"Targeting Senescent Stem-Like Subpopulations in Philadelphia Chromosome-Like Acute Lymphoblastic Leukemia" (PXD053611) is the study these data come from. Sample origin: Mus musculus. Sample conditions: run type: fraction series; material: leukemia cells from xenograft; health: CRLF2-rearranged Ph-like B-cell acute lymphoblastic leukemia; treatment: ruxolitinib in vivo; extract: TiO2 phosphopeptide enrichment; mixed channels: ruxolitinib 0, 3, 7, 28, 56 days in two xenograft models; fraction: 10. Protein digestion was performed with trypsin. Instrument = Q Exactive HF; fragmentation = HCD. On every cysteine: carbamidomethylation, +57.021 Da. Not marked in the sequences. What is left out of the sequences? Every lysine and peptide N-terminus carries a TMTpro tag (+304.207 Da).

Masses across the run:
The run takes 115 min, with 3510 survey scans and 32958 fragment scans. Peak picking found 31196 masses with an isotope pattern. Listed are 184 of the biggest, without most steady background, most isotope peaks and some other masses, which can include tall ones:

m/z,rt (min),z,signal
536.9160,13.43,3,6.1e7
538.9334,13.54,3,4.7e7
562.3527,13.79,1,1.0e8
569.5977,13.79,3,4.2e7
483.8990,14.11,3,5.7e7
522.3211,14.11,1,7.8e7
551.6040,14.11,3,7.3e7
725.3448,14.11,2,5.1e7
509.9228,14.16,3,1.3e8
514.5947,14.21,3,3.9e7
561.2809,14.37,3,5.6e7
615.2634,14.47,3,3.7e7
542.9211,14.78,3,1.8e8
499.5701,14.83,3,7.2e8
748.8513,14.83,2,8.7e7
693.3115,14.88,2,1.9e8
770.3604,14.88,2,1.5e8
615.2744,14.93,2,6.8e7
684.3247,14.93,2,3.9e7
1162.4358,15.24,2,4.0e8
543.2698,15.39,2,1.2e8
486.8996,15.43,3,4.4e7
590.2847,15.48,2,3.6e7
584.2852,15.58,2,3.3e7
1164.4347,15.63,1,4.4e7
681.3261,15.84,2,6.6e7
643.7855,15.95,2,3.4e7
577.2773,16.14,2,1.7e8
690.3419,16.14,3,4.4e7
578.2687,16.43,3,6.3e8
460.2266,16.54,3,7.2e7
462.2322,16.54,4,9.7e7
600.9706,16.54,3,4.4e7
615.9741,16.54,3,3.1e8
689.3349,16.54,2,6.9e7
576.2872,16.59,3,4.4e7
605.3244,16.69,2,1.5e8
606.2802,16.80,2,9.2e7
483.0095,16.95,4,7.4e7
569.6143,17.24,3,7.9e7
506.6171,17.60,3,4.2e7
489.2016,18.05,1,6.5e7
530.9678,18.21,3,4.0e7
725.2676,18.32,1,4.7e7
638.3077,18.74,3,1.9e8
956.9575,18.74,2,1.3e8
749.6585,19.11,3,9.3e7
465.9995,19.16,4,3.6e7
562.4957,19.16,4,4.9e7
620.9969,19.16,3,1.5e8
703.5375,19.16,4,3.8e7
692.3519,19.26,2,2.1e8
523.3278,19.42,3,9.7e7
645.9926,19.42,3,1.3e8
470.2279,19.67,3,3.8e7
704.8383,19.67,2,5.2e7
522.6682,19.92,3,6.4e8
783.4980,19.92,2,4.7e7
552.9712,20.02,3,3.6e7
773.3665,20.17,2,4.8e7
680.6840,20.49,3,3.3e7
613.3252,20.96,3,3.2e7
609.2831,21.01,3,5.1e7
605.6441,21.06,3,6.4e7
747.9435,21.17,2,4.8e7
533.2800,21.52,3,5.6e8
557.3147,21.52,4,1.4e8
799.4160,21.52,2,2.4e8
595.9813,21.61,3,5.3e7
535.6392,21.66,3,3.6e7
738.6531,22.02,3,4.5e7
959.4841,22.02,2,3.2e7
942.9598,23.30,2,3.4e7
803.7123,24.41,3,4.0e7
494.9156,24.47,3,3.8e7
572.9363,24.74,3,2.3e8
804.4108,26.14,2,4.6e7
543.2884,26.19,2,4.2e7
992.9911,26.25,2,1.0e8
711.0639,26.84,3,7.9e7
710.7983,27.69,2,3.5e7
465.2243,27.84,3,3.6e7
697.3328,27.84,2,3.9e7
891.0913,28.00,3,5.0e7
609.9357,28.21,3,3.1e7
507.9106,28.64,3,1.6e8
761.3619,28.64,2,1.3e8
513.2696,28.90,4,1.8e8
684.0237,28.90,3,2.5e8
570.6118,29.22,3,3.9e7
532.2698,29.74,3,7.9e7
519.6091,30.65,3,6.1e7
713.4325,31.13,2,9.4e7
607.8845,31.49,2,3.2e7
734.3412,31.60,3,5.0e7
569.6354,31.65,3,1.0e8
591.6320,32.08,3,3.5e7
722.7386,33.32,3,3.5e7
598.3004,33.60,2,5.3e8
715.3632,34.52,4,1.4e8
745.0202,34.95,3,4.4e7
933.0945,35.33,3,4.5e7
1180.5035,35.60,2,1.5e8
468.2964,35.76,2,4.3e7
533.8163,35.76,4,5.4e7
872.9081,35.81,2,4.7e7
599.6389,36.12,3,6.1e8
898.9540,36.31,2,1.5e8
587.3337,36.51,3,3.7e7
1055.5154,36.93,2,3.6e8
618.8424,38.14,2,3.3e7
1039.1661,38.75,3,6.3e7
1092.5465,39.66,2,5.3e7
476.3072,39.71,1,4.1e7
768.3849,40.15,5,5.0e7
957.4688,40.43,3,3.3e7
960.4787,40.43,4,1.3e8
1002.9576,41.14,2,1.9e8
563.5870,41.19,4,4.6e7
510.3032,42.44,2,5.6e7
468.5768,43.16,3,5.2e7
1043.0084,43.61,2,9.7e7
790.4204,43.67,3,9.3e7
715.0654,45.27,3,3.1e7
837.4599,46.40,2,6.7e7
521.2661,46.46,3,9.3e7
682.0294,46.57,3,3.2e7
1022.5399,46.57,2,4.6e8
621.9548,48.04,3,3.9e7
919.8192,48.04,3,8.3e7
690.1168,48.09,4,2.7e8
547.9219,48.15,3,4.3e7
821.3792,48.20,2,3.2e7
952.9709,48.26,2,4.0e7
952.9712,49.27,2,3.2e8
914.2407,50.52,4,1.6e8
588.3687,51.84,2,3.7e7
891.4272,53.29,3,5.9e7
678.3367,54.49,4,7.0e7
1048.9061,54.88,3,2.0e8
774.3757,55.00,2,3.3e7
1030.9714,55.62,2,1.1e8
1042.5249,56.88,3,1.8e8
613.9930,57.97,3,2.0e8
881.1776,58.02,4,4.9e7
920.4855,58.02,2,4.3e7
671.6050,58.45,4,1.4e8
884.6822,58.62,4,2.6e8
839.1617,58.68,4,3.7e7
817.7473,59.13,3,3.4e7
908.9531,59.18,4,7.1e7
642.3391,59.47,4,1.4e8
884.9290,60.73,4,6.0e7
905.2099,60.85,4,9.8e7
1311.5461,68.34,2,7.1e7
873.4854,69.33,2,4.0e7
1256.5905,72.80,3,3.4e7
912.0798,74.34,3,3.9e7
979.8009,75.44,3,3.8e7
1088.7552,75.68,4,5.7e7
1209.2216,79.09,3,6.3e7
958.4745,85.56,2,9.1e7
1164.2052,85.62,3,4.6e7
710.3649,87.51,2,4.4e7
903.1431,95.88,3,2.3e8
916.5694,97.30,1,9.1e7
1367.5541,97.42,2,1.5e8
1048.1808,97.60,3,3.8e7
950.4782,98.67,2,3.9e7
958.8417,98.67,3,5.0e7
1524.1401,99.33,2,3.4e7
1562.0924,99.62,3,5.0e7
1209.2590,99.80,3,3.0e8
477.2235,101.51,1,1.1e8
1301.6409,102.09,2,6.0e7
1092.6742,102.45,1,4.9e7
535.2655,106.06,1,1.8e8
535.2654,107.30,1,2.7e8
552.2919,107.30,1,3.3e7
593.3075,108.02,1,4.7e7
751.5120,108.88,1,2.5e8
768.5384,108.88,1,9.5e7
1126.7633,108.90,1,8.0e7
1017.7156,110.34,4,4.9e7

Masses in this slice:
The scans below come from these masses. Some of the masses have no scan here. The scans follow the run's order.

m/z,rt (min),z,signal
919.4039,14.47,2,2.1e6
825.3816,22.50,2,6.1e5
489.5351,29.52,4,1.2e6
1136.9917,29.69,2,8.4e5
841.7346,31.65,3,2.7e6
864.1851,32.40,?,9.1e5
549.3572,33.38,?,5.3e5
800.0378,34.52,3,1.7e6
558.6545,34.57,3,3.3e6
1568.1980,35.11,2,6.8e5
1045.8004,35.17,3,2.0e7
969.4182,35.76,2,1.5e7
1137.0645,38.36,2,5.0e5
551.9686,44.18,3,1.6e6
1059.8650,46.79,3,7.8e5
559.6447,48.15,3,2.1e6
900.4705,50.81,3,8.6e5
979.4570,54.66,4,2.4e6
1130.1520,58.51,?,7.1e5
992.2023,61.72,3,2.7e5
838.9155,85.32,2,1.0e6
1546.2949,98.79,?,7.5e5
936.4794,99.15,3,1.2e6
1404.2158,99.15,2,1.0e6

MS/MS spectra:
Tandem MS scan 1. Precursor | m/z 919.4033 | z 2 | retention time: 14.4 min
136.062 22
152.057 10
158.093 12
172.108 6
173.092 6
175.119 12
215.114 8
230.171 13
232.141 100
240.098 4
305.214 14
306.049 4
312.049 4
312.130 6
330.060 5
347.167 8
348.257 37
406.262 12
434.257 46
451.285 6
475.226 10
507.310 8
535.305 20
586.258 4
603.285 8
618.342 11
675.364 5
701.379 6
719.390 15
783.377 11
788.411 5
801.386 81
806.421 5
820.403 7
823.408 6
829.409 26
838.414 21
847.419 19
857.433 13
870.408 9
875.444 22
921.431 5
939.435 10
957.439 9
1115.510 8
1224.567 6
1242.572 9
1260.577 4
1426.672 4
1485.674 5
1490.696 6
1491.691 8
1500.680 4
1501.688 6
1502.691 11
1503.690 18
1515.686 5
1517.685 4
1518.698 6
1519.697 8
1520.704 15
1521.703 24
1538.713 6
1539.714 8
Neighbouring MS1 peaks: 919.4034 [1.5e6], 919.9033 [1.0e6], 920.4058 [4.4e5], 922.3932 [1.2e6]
Assigned peaks: 175.119: y1; 232.141: y2; 347.167: y3; 475.226: y4; 603.285: y5; 801.386: y7; 434.257: b1; 535.305: b2; 158.093: y1-NH3; 215.114: y2-NH3; 586.258: y5-NH3; 957.439: y9-H3PO4; 618.342: b3-CH4SO; 719.390: b4-CH4SO; 806.421: b5-CH4SO; 939.435: b6-H3PO4; 406.262: a1; 507.310: a2; 305.214: tag ion
Call: ETM(ox)TSS(ph)PTQQDGR [0.75] or ETM(ox)TS(ph)SPTQQDGR [0.20] or ETM(ox)T(ph)SSPTQQDGR [0.05]

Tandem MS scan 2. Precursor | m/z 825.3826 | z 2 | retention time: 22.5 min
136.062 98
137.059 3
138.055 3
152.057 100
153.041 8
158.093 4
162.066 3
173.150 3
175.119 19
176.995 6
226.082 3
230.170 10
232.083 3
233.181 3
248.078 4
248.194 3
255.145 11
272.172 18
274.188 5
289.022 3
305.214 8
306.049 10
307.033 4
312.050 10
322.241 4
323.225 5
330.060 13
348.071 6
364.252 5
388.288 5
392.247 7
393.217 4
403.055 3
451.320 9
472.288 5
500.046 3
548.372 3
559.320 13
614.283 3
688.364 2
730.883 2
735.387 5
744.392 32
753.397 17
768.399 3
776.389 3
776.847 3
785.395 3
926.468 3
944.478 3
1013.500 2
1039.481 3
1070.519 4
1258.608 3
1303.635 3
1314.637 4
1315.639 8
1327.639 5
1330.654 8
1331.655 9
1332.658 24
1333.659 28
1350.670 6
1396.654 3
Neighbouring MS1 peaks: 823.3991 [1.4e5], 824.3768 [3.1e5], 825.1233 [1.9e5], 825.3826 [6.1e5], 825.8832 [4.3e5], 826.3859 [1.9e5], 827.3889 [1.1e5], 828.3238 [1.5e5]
Assigned peaks: 175.119: y1; 272.172: y2; 472.288: y4; 559.320: y5; 688.364: y6; 944.478: y8; 392.247: b1; 158.093: y1-NH3; 255.145: y2-NH3; 926.468: y8-H2O; 1013.500: y9-H3PO4; 364.252: a1; 776.389: precursor-H3PO4++; 305.214: tag ion
Call: SM(ox)S(ph)QQESSIPR [0.98]

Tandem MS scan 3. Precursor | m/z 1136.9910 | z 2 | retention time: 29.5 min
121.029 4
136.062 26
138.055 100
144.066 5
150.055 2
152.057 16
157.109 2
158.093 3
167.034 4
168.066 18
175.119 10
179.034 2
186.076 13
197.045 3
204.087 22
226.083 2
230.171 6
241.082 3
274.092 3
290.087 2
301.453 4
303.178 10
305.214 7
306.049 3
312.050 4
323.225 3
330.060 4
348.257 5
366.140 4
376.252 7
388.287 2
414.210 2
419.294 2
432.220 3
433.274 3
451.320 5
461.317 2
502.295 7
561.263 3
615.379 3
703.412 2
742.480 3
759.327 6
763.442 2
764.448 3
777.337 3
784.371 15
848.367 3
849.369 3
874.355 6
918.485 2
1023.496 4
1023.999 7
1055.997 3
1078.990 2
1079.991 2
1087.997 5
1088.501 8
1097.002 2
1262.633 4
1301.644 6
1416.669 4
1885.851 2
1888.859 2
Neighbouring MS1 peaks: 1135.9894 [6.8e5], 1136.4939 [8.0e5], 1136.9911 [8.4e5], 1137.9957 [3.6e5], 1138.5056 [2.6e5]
Assigned peaks: 175.119: y1; 303.178: y2; 432.220: y3; 561.263: y4; 461.317: b1; 1301.644: b8; 1416.669: b9; 157.109: y1-H2O; 158.093: y1-NH3; 414.210: y3-H2O; 759.327: y6-H3PO4; 874.355: y7-H3PO4; 763.442: b4-NH3; 1087.997: precursor-H3PO4++; 305.214: tag ion; 1088.501: precursor-H3PO4++ isotope
Call: RTAFYNEDDS(ph)EEEQR [0.99]

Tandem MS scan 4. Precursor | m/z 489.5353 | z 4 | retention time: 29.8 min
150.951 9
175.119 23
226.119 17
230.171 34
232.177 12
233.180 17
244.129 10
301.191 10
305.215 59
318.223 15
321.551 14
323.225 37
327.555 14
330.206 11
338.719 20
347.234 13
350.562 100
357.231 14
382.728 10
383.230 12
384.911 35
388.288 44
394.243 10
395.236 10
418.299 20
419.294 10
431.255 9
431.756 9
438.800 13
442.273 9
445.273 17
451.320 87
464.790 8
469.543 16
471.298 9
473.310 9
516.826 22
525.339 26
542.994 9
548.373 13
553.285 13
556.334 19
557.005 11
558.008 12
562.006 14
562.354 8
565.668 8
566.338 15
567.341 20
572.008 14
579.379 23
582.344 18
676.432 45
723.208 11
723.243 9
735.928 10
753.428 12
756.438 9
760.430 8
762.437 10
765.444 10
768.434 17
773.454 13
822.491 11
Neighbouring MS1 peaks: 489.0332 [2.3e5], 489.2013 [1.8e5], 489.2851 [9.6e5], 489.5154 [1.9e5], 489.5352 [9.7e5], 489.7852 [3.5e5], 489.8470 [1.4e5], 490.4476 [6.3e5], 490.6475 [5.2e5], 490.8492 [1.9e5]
Assigned peaks: 451.320: y1; 579.379: y2; 676.432: y3; 338.719: y3++; 327.555: b3+++; 562.354: y2-NH3; 330.206: y3-NH3++; 438.800: b2-NH3++; 525.339: b4-H3PO4++; 464.790: precursor-H3PO4++++; 305.215: tag ion
Call: RKSS(ph)MPQK as its M+1 isotope [0.40] or RKS(ph)SMPQK as its M+1 isotope [0.25]

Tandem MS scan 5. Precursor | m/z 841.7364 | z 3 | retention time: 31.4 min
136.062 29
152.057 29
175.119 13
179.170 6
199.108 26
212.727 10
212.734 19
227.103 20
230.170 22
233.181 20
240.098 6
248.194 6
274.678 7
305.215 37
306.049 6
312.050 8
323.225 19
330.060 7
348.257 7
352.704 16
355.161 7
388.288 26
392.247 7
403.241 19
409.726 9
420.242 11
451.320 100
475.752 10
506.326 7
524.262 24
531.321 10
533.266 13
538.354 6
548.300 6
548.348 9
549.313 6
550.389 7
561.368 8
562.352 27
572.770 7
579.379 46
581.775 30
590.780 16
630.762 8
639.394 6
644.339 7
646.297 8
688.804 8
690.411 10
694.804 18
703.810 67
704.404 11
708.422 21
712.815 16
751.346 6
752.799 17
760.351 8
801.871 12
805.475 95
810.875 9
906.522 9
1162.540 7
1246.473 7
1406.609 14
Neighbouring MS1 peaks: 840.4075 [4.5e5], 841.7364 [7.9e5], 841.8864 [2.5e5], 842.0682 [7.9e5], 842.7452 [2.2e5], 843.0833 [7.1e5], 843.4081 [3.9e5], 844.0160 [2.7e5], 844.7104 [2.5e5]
Assigned peaks: 451.320: y1; 579.379: y2; 708.422: y3; 805.475: y4; 403.241: y4++; 906.522: y5; 392.247: b1; 548.348: b2; 274.678: b2++; 630.762: b8++; 752.799: b10++; 561.368: y2-H2O; 562.352: y2-NH3; 690.411: y3-H2O; 531.321: b2-NH3; 704.404: b4-H3PO4; 352.704: b4-H3PO4++; 409.726: b5-H3PO4++; 524.262: b7-H3PO4++; 1162.540: b8-H3PO4; 581.775: b8-H3PO4++; 646.297: b9-H3PO4++; 1406.609: b10-H3PO4; 703.810: b10-H3PO4++; 760.351: b11-H3PO4++; 810.875: b12-H3PO4++; 199.108: internal-TP; 227.103: internal-PE; 355.161: internal-PEQ; 305.215: tag ion
Call: SRSS(ph)NNDDEDLTPEQK [0.65] or SRS(ph)SNNDDEDLTPEQK [0.30]

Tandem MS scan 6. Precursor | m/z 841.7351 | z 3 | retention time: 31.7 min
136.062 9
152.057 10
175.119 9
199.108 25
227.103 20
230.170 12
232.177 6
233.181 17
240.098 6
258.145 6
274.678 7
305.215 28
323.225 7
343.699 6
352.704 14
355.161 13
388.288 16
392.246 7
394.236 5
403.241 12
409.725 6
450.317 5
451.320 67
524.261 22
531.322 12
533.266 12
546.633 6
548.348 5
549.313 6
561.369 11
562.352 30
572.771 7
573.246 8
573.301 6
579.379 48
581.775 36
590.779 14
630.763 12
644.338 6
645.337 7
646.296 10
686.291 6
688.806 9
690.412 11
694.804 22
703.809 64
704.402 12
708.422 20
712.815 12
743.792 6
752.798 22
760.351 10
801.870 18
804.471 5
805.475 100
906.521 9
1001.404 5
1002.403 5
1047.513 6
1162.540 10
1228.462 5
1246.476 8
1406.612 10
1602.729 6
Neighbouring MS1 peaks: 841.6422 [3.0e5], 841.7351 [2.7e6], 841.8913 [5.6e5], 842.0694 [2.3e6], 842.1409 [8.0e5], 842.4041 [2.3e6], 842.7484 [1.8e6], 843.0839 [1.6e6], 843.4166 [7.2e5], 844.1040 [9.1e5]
Assigned peaks: 451.320: y1; 579.379: y2; 708.422: y3; 805.475: y4; 403.241: y4++; 906.521: y5; 392.246: b1; 548.348: b2; 274.678: b2++; 573.246: b7++; 630.763: b8++; 752.798: b10++; 561.369: y2-H2O; 562.352: y2-NH3; 690.412: y3-H2O; 394.236: y4-H2O++; 531.322: b2-NH3; 704.402: b4-H3PO4; 352.704: b4-H3PO4++; 409.725: b5-H3PO4++; 1047.513: b7-H3PO4; 524.261: b7-H3PO4++; 1162.540: b8-H3PO4; 581.775: b8-H3PO4++; 646.296: b9-H3PO4++; 1406.612: b10-H3PO4; 703.809: b10-H3PO4++; 743.792: b10-H2O++; 760.351: b11-H3PO4++; 199.108: internal-TP; 227.103: internal-PE; 355.161: internal-PEQ; 305.215: tag ion
Call: SRSS(ph)NNDDEDLTPEQK [0.70] or SRS(ph)SNNDDEDLTPEQK [0.30]

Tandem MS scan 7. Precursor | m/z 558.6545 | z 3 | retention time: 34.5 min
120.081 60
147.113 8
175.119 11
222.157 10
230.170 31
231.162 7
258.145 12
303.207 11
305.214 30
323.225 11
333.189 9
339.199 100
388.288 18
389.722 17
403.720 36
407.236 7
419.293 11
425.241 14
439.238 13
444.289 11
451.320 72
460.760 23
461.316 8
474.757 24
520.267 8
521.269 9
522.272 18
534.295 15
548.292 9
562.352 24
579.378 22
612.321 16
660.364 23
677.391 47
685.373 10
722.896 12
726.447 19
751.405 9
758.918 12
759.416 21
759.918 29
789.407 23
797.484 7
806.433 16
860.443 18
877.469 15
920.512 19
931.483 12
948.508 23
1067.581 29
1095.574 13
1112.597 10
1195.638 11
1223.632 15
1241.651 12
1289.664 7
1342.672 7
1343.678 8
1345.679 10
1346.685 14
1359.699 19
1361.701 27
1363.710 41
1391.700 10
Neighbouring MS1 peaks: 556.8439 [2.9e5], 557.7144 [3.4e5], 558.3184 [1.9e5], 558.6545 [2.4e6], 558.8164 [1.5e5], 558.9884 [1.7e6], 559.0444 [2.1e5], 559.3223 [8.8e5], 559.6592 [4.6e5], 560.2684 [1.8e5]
Assigned peaks: 451.320: y1; 579.378: y2; 726.447: y3; 797.484: y4; 1112.597: y7; 461.316: b1; 231.162: b1++; 677.391: b3; 339.199: b3++; 806.433: b4; 403.720: b4++; 877.469: b5; 439.238: b5++; 948.508: b6; 474.757: b6++; 1095.574: b7; 548.292: b7++; 1223.632: b8; 612.321: b8++; 562.352: y2-NH3; 1195.638: y8-H2O; 660.364: b3-NH3; 789.407: b4-NH3; 860.443: b5-NH3; 931.483: b6-NH3; 920.512: a6; 1067.581: a7; 120.081: imm F; 305.214: tag ion
Call: RTDEAAFQK [0.99]

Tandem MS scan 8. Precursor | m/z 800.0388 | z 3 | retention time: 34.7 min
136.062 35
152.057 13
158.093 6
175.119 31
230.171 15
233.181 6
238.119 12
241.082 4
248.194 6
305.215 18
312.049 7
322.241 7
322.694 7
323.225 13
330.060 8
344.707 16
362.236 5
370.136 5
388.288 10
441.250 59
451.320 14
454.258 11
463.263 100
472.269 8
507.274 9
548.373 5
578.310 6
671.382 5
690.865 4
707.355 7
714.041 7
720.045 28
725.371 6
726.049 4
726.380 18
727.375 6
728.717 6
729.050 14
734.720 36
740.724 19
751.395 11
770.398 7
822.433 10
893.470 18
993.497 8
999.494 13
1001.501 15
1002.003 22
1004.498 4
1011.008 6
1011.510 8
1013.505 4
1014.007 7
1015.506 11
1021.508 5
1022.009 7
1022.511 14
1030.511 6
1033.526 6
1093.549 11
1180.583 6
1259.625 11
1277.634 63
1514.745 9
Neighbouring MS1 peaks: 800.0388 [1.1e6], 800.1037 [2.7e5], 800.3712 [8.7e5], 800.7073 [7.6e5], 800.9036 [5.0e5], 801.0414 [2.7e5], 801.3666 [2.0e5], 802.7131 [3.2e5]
Assigned peaks: 175.119: y1; 751.395: y7; 822.433: y8; 893.470: y9; 1022.511: y10; 1093.549: y11; 1180.583: y12; 1277.634: y13; 362.236: b1; 158.093: y1-NH3; 1004.498: y10-H2O; 1259.625: y13-H2O; 1514.745: y16-H3PO4; 344.707: b4-H3PO4++; 305.215: tag ion
Call: GTS(ph)RPGT(ph)PSAEAASTSSTLR [0.60] or GT(ph)SRPGT(ph)PSAEAASTSSTLR [0.35]

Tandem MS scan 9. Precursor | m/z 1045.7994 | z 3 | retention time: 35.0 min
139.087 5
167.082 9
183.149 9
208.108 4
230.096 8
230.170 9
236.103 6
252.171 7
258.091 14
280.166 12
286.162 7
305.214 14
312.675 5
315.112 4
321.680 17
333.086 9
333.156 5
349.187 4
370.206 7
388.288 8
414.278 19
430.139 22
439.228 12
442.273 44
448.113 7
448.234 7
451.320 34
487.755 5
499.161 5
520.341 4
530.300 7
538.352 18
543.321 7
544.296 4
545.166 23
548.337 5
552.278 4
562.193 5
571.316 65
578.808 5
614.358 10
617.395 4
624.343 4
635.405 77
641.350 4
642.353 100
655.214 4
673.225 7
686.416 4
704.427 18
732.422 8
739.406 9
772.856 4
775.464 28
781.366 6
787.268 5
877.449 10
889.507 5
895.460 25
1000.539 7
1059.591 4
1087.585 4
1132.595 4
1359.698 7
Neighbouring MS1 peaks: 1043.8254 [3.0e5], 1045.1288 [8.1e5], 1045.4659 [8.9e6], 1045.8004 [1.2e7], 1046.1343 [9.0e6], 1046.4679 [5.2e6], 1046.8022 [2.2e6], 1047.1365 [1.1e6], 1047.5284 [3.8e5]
Assigned peaks: 451.320: y1; 538.352: y2; 635.405: y3; 442.273: b1; 571.316: b2; 286.162: b2++; 642.353: b3; 321.680: b3++; 739.406: b4; 370.206: b4++; 520.341: y2-H2O; 617.395: y3-H2O; 704.427: y4-H3PO4; 775.464: y5-H3PO4; 889.507: y6-H3PO4; 1132.595: y8-H3PO4; 781.366: y12-H3PO4++; 624.343: b3-H2O; 312.675: b3-H2O++; 895.460: b6-H3PO4; 448.234: b6-H3PO4++; 414.278: a1; 543.321: a2; 614.358: a3; 230.096: internal-PC-CO; 258.091: internal-PC; 315.112: internal-PCG; 333.086: internal-CGD; 430.139: internal-PCGD; 448.113: internal-CGDD; 545.166: internal-PCGDD; 673.225: internal-PCGDDQ; 305.214: tag ion
Call: HEAPSS(ph)PLSGQPCGDDQNAS(ph)PSK as its M+1 isotope [0.80] or HEAPS(ph)SPLSGQPCGDDQNAS(ph)PSK as its M+1 isotope [0.15]

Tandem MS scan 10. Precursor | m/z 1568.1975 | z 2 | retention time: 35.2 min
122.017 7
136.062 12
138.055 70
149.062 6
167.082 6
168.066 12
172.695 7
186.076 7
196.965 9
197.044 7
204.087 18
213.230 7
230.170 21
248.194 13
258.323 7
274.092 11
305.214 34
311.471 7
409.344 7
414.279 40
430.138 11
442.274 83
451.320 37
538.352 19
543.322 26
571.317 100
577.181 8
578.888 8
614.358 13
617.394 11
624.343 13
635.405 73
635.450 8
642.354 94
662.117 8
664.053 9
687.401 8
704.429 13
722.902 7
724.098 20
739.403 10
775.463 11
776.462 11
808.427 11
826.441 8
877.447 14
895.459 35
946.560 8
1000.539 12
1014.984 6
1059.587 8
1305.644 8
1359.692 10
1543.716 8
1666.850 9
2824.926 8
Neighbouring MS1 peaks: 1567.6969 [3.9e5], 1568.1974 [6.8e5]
Assigned peaks: 451.320: y1; 538.352: y2; 635.405: y3; 442.274: b1; 571.317: b2; 642.354: b3; 739.403: b4; 826.441: b5; 617.394: y3-H2O; 704.429: y4-H3PO4; 775.463: y5-H3PO4; 624.343: b3-H2O; 808.427: b5-H2O; 895.459: b6-H3PO4; 414.279: a1; 543.322: a2; 614.358: a3; 430.138: internal-PCGD; 305.214: tag ion; 776.462: y5-H3PO4 isotope
Call: HEAPSS(ph)PLSGQPCGDDQNAS(ph)PSK as its M+1 isotope [0.85] or HEAPSSPLS(ph)GQPCGDDQNAS(ph)PSK as its M+1 isotope [0.10]

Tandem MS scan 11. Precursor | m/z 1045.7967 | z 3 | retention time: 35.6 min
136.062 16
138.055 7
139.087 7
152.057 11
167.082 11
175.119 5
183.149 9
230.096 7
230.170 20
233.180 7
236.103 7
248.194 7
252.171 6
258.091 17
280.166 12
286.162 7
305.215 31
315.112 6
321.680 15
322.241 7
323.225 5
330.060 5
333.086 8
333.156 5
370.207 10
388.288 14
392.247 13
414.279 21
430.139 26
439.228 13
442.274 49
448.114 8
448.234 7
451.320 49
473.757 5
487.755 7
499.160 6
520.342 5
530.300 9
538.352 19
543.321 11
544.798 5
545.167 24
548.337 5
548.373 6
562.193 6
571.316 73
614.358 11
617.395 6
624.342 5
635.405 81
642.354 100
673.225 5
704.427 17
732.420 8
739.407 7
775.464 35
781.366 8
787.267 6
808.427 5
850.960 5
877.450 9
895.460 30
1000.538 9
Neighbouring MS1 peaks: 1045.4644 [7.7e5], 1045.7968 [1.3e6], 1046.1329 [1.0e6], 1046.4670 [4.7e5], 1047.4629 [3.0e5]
Assigned peaks: 451.320: y1; 538.352: y2; 635.405: y3; 442.274: b1; 571.316: b2; 286.162: b2++; 642.354: b3; 321.680: b3++; 739.407: b4; 370.207: b4++; 520.342: y2-H2O; 617.395: y3-H2O; 704.427: y4-H3PO4; 775.464: y5-H3PO4; 781.366: y12-H3PO4++; 624.342: b3-H2O; 808.427: b5-H2O; 895.460: b6-H3PO4; 448.234: b6-H3PO4++; 414.279: a1; 543.321: a2; 614.358: a3; 230.096: internal-PC-CO; 258.091: internal-PC; 315.112: internal-PCG; 333.086: internal-CGD; 430.139: internal-PCGD; 448.114: internal-CGDD; 545.167: internal-PCGDD; 673.225: internal-PCGDDQ; 305.215: tag ion
Call: HEAPSS(ph)PLSGQPCGDDQNAS(ph)PSK as its M+1 isotope [0.60] or HEAPSS(ph)PLSGQPCGDDQN(deam)AS(ph)PSK [0.15] or HEAPS(ph)SPLSGQPCGDDQNAS(ph)PSK as its M+1 isotope [0.10] or HEAPSS(ph)PLSGQ(deam)PCGDDQNAS(ph)PSK [0.05]

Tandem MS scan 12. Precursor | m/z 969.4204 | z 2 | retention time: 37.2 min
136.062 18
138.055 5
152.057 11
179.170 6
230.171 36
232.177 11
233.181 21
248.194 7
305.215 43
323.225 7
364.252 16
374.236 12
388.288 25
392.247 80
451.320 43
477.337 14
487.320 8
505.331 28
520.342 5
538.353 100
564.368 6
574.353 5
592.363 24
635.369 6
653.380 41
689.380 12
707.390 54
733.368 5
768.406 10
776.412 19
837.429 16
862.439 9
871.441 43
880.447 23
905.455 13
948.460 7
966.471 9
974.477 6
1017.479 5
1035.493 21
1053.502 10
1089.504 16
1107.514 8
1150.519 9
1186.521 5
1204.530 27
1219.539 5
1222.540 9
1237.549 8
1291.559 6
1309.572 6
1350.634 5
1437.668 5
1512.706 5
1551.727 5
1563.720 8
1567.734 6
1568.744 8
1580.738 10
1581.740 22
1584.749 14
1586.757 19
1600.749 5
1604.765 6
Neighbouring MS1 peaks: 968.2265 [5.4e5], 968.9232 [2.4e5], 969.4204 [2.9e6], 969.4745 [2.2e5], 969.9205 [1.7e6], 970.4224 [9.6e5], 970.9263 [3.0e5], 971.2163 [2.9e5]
Assigned peaks: 451.320: y1; 538.353: y2; 653.380: y3; 768.406: y4; 392.247: b1; 505.331: b2; 592.363: b3; 707.390: b4; 520.342: y2-H2O; 635.369: y3-H2O; 837.429: y5-H3PO4; 966.471: y6-H3PO4; 487.320: b2-H2O; 574.353: b3-H2O; 689.380: b4-H2O; 776.412: b5-H3PO4; 905.455: b6-H3PO4; 364.252: a1; 477.337: a2; 564.368: a3; 305.215: tag ion
Call: SLSDS(ph)ES(ph)DDSK [0.99]

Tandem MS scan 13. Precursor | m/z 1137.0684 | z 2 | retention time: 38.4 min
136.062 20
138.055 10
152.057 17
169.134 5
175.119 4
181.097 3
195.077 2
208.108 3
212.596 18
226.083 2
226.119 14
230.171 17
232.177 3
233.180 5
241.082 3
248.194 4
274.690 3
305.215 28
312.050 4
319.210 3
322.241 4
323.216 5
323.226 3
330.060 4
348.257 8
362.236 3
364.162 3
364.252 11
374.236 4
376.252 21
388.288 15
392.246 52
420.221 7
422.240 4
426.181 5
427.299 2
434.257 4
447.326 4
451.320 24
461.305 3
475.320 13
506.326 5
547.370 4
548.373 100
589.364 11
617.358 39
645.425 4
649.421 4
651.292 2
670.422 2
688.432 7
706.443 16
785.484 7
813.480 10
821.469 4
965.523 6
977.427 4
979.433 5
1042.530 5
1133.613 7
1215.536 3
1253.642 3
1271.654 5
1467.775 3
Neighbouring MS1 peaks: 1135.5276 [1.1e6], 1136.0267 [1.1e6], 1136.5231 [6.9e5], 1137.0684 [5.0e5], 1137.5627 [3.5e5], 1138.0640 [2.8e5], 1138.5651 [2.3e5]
Assigned peaks: 451.320: y1; 548.373: y2; 649.421: y3; 706.443: y4; 821.469: y5; 965.523: y7; 1133.613: y9; 392.246: b1; 617.358: b3; 813.480: b5; 688.432: y4-H2O; 1042.530: b7-H3PO4; 364.252: a1; 461.305: a2; 589.364: a3; 785.484: a5; 226.119: internal-PQ; 422.240: internal-PQPV; 305.215: tag ion
Call: SPQPVCS(ph)PAGSDGTPK [0.90]

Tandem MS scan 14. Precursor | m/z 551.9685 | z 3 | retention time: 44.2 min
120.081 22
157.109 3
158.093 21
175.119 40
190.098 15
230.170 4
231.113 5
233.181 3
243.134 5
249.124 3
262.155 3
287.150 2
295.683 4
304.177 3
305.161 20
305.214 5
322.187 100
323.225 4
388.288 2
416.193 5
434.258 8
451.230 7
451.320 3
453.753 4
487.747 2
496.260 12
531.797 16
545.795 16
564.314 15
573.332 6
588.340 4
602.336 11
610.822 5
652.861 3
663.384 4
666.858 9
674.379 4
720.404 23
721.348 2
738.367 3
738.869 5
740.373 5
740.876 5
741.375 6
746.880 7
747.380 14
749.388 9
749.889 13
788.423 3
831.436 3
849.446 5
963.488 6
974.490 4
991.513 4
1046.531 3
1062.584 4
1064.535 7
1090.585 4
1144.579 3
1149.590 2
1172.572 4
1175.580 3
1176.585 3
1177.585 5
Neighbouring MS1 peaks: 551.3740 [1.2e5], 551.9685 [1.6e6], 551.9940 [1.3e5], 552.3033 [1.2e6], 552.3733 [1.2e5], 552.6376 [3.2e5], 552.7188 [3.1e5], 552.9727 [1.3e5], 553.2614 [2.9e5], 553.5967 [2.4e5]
Assigned peaks: 175.119: y1; 322.187: y2; 451.230: y3; 564.314: y4; 663.384: y5; 720.404: y6; 849.446: y7; 963.488: y8; 1064.535: y9; 610.822: y10++; 434.258: b1; 295.683: b2++; 991.513: b6; 496.260: b6++; 1090.585: b7; 545.795: b7++; 602.336: b8++; 666.858: b9++; 157.109: y1-H2O; 158.093: y1-NH3; 304.177: y2-H2O; 305.161: y2-NH3; 831.436: y7-H2O; 1046.531: y9-H2O; 573.332: b2-NH3; 674.379: b3-NH3; 788.423: b4-NH3; 974.490: b6-NH3; 487.747: b6-NH3++; 1062.584: a7; 243.134: internal-IE; 120.081: imm F; 305.214: tag ion
Call: ERTNEGVIEFR [0.99]

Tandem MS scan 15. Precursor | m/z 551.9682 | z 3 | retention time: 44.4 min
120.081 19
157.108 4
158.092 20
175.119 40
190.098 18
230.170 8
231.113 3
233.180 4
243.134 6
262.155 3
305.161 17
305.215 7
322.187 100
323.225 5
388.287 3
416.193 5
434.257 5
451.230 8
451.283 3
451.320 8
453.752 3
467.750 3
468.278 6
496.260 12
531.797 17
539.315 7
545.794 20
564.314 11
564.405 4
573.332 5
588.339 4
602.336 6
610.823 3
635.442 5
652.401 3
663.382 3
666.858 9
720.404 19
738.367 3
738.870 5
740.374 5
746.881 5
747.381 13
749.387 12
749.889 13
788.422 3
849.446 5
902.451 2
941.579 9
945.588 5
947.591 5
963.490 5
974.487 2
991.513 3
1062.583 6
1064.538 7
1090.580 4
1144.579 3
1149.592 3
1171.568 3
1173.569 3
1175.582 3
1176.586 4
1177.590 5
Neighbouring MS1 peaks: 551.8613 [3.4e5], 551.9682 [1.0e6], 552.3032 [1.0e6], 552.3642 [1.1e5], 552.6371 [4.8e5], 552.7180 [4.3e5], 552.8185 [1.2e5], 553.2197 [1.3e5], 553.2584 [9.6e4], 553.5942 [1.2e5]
The same precursor as scan 14 and at about the same time. The peaks in common include that scan's y3, y4, y5, y6, y7, y8, y9 and y10++.
Assigned peaks: 175.119: y1; 322.187: y2; 451.230: y3; 564.314: y4; 663.382: y5; 720.404: y6; 849.446: y7; 963.490: y8; 1064.538: y9; 610.823: y10++; 434.257: b1; 467.750: b5++; 991.513: b6; 496.260: b6++; 1090.580: b7; 545.794: b7++; 602.336: b8++; 666.858: b9++; 157.108: y1-H2O; 158.092: y1-NH3; 305.161: y2-NH3; 573.332: b2-NH3; 788.422: b4-NH3; 974.487: b6-NH3; 1062.583: a7; 243.134: internal-IE; 120.081: imm F; 305.215: tag ion
Call: ERTNEGVIEFR [0.99]

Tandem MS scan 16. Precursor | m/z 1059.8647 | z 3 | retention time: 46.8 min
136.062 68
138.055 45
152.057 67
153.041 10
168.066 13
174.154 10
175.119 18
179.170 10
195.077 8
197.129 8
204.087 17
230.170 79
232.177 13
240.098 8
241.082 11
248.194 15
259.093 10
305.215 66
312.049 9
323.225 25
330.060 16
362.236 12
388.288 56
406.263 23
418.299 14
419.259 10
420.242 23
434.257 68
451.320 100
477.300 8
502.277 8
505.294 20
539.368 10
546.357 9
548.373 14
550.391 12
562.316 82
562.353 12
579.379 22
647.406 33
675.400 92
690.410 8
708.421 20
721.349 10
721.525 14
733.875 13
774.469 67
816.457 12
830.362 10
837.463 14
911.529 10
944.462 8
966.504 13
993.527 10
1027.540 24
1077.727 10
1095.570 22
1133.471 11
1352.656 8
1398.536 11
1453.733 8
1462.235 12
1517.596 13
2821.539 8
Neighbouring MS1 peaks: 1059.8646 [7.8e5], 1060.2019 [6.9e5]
Assigned peaks: 451.320: y1; 579.379: y2; 708.421: y3; 837.463: y4; 966.504: y5; 1352.656: y8; 434.257: b1; 505.294: b2; 562.316: b3; 675.400: b4; 774.469: b5; 911.529: b6; 562.353: y2-NH3; 690.410: y3-H2O; 406.263: a1; 477.300: a2; 647.406: a4; 305.215: tag ion
Call: EAGIVHS(ph)DAEKEQEEEEQK [0.99]

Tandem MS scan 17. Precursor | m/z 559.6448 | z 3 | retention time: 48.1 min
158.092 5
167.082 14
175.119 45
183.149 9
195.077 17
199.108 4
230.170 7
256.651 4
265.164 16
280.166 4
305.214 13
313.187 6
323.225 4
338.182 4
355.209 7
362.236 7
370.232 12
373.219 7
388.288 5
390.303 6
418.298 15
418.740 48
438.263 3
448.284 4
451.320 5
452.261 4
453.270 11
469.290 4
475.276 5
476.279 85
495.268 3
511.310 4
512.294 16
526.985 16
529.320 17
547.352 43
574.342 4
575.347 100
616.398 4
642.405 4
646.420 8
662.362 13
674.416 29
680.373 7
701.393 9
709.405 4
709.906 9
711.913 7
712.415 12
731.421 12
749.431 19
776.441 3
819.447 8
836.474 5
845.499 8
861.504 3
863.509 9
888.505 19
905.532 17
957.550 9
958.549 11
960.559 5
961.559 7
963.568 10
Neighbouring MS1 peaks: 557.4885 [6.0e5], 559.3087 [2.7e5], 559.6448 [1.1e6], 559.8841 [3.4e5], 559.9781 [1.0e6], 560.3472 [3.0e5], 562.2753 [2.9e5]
Assigned peaks: 175.119: y1; 529.320: y4; 265.164: y4++; 642.405: y5; 370.232: y6++; 362.236: b1; 476.279: b2; 575.347: b3; 674.416: b4; 158.092: y1-NH3; 511.310: y4-H2O; 512.294: y4-NH3; 256.651: y4-NH3++; 905.532: y8-H3PO4; 453.270: y8-H3PO4++; 448.284: a2; 547.352: a3; 646.420: a4; 526.985: precursor-H3PO4+++; 199.108: internal-PT; 313.187: internal-NVV; 355.209: internal-PTR; 305.214: tag ion
Call: GNVVPS(ph)PLPTRR [0.99]

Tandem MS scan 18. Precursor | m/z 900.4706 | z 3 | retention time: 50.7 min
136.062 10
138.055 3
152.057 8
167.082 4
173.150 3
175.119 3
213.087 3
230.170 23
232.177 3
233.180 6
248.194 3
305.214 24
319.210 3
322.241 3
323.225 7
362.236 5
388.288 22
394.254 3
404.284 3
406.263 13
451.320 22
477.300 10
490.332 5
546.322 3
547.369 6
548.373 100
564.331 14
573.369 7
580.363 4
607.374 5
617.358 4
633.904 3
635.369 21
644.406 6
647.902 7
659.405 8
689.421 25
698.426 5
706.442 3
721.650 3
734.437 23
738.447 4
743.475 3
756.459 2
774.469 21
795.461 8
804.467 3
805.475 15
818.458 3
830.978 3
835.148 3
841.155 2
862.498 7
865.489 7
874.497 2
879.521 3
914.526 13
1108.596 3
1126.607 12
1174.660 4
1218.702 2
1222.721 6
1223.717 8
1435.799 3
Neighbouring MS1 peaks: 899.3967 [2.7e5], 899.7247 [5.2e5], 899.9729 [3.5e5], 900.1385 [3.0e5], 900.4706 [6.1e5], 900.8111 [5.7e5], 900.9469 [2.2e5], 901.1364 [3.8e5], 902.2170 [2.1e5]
Assigned peaks: 451.320: y1; 548.373: y2; 774.469: y4; 406.263: b1; 477.300: b2; 564.331: b3; 635.369: b4; 734.437: b5; 805.475: b6; 862.498: b7; 647.902: b8++; 659.405: y3-H2O; 756.459: y4-H2O; 914.526: y6-H3PO4; 1126.607: y8-H3PO4; 546.322: b3-H2O; 617.358: b4-H2O; 689.421: b9-H3PO4++; 795.461: b11-H3PO4++; 830.978: b12-H3PO4++; 607.374: a4; 706.442: a5; 213.087: internal-PD; 490.332: internal-GK; 305.214: tag ion
Call: TASAVAGKT(ph)PDAS(ph)PEPK [0.99]

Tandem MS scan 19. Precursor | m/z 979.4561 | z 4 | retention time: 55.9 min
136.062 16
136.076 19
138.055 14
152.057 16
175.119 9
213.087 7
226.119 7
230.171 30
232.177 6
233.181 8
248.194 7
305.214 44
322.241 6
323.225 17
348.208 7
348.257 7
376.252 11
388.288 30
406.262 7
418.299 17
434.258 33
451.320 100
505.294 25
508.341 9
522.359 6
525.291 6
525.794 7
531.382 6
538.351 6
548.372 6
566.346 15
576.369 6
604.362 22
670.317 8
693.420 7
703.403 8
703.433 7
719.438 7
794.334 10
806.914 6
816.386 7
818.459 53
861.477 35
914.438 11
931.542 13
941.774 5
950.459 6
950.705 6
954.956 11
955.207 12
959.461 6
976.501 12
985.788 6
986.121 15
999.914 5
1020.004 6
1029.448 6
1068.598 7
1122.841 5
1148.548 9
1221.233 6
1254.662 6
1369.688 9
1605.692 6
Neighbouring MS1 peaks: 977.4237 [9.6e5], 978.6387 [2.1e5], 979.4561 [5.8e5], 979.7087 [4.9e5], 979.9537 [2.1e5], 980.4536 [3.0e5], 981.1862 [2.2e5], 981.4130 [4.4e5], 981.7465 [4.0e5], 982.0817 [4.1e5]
Assigned peaks: 451.320: y1; 566.346: y2; 703.403: y3; 861.477: y5; 976.501: y6; 1148.548: y8; 434.258: b1; 505.294: b2; 604.362: b3; 703.433: b4; 818.459: b5; 931.542: b6; 1068.598: b7; 1254.662: b9; 1369.688: b10; 806.914: b12++; 941.774: b22+++; 816.386: y12-NH3++; 525.794: b7-H2O++; 1020.004: b16-H3PO4++; 406.262: a1; 576.369: a3; 305.214: tag ion
Call: EAVVDLHADDSRIS(ph)EDETERNGDDGTHDK as its M+1 isotope [0.75] or EAVVDLHADDS(ph)RISEDETERNGDDGTHDK as its M+1 isotope [0.15] or EAVVDLHADDSRISEDET(ph)ERN(deam)GDDGTHDK [0.05]

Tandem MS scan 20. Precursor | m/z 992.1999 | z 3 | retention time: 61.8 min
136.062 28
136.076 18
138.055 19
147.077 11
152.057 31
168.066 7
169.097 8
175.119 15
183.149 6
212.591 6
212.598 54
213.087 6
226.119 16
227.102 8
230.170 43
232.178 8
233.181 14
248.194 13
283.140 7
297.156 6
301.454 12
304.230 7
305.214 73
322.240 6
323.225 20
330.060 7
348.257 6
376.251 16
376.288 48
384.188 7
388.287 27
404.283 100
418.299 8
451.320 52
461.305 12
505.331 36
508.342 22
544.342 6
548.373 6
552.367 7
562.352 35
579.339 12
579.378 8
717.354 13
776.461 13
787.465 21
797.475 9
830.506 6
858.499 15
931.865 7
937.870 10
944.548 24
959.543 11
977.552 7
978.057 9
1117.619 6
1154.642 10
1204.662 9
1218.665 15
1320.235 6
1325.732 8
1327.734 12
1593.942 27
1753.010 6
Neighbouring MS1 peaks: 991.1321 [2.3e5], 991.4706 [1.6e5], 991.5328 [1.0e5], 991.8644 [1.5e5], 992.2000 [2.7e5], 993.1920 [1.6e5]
Assigned peaks: 451.320: y1; 508.342: y2; 579.378: y3; 404.283: b1; 505.331: b2; 562.352: b3; 787.465: b5; 858.499: b6; 959.543: b7; 1117.619: b9; 1218.665: b10; 776.461: y5-H3PO4; 944.548: y7-H3PO4; 544.342: b3-H2O; 376.288: a1; 830.506: a6; 283.140: internal-GPQ; 297.156: internal-PQA; 384.188: internal-TGPQ; 305.214: tag ion
Call: VTGPQATTGTPLVTM(ox)RPAS(ph)QAGK as its M+1 isotope [0.98]

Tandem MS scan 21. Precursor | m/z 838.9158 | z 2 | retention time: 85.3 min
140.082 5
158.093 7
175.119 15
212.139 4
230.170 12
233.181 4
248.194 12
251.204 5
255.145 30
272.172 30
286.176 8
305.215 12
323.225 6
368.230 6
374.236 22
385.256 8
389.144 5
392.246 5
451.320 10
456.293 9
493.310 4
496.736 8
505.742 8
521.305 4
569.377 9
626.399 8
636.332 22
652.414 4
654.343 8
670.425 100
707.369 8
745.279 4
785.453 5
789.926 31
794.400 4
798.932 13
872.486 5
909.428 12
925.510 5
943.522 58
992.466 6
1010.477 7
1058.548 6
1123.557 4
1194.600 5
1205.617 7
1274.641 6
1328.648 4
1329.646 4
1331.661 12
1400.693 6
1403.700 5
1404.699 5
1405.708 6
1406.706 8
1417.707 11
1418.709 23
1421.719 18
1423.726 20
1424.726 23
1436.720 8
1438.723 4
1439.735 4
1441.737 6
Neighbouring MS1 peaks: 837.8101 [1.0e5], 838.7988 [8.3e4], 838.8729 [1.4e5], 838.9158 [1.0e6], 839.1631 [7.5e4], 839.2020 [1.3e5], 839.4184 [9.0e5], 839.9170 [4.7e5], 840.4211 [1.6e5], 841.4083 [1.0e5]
Assigned peaks: 175.119: y1; 272.172: y2; 385.256: y3; 456.293: y4; 569.377: y5; 670.425: y6; 785.453: y7; 872.486: y8; 943.522: y9; 1058.548: y10; 1205.617: y11; 158.093: y1-NH3; 255.145: y2-NH3; 368.230: y3-NH3; 652.414: y6-H2O; 925.510: y9-H2O; 521.305: b2-H3PO4; 636.332: b3-H3PO4; 707.369: b4-H3PO4; 794.400: b5-H3PO4; 909.428: b6-H3PO4; 1010.477: b7-H3PO4; 1123.557: b8-H3PO4; 1194.600: b9-H3PO4; 789.926: precursor-H3PO4++; 286.176: internal-TLA; 305.215: tag ion
Call: S(ph)FDASDTLALPR [0.99]

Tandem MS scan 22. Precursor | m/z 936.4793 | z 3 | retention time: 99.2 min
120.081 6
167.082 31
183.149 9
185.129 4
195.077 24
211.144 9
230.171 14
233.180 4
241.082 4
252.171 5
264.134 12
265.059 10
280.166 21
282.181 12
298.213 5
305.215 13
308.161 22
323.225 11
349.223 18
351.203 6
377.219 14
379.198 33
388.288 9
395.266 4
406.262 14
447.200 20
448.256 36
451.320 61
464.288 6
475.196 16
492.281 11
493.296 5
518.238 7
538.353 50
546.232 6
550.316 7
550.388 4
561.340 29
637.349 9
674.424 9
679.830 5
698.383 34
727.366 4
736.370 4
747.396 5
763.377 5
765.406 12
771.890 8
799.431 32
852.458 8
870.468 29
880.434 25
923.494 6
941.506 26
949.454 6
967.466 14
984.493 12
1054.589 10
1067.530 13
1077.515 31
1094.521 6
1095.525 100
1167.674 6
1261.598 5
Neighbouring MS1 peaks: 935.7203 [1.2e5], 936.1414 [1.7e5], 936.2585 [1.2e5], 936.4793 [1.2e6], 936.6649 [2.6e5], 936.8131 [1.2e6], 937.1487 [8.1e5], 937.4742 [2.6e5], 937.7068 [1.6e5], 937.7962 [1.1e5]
Assigned peaks: 451.320: y1; 538.353: y2; 698.383: y3; 799.431: y4; 870.468: y5; 941.506: y6; 1054.589: y7; 1167.674: y8; 406.262: b1; 493.296: b2; 550.316: b3; 637.349: b4; 765.406: b5; 880.434: b6; 967.466: b7; 1095.525: b8; 852.458: y5-H2O; 923.494: y6-H2O; 747.396: b5-H2O; 949.454: b7-H2O; 1077.515: b8-H2O; 1261.598: b10-H3PO4; 1067.530: a8; 183.149: internal-PL-CO; 185.129: internal-LA; 211.144: internal-PL; 265.059: internal-PS(ph); 282.181: internal-PLA; 298.213: internal-LAL; 395.266: internal-PLAL; 475.196: internal-PS(ph)PL; 546.232: internal-PS(ph)PLA; 305.215: tag ion
Call: TSGSQDSQPS(ph)PLALLAATCSK [0.99]

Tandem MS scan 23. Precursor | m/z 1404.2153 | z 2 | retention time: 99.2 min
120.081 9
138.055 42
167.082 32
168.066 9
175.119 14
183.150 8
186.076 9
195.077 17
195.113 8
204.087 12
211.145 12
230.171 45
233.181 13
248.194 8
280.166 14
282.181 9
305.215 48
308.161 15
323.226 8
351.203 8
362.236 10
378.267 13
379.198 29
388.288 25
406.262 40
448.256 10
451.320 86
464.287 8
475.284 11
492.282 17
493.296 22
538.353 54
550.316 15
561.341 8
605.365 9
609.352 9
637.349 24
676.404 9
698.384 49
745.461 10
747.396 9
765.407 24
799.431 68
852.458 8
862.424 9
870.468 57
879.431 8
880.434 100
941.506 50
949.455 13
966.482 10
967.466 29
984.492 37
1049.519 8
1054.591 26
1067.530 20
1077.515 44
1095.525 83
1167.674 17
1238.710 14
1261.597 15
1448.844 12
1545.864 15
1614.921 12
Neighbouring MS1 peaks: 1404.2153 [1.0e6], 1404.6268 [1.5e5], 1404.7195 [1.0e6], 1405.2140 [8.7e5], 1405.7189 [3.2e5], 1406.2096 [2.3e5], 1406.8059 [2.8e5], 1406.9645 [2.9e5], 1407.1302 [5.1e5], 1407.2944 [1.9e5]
The same neutral mass as scan 22, at another charge and at about the same time. Recurring here: that scan's y1, y2, y3, y4, y5, y6, y7 and y8.
Assigned peaks: 451.320: y1; 538.353: y2; 698.384: y3; 799.431: y4; 870.468: y5; 941.506: y6; 1054.591: y7; 1167.674: y8; 1238.710: y9; 676.404: y10++; 1448.844: y11; 406.262: b1; 493.296: b2; 550.316: b3; 637.349: b4; 765.407: b5; 880.434: b6; 967.466: b7; 1095.525: b8; 852.458: y5-H2O; 1614.921: y13-H3PO4; 475.284: b2-H2O; 747.396: b5-H2O; 862.424: b6-H2O; 949.455: b7-H2O; 1077.515: b8-H2O; 1261.597: b10-H3PO4; 378.267: a1; 609.352: a4; 1067.530: a8; 183.150: internal-PL-CO; 211.145: internal-PL; 282.181: internal-PLA; 305.215: tag ion
Call: TSGSQDSQPS(ph)PLALLAATCSK [0.99]

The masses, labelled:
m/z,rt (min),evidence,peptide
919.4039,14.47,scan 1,ETM(ox)TSS(ph)PTQQDGR (site uncertain)
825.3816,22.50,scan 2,SM(ox)S(ph)QQESSIPR
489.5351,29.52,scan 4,RKSS(ph)MPQK as its M+1 isotope (only a guess)
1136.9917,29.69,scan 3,RTAFYNEDDS(ph)EEEQR
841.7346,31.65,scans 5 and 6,SRSS(ph)NNDDEDLTPEQK (site uncertain)
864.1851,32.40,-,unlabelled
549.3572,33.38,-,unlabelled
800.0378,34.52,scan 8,GTS(ph)RPGT(ph)PSAEAASTSSTLR (site uncertain)
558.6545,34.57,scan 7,RTDEAAFQK
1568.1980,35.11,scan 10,HEAPSS(ph)PLSGQPCGDDQNAS(ph)PSK as its M+1 isotope (site uncertain)
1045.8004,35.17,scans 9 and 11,HEAPSS(ph)PLSGQPCGDDQNAS(ph)PSK as its M+1 isotope (site uncertain)
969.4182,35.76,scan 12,SLSDS(ph)ES(ph)DDSK
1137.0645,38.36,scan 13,SPQPVCS(ph)PAGSDGTPK
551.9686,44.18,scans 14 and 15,ERTNEGVIEFR
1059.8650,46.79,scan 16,EAGIVHS(ph)DAEKEQEEEEQK
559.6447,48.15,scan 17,GNVVPS(ph)PLPTRR
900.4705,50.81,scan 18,TASAVAGKT(ph)PDAS(ph)PEPK
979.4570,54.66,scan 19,EAVVDLHADDSRIS(ph)EDETERNGDDGTHDK as its M+1 isotope (modification uncertain)
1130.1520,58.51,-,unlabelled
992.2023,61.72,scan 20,VTGPQATTGTPLVTM(ox)RPAS(ph)QAGK as its M+1 isotope
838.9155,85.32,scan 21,S(ph)FDASDTLALPR
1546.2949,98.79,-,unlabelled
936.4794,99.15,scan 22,TSGSQDSQPS(ph)PLALLAATCSK
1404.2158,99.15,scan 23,TSGSQDSQPS(ph)PLALLAATCSK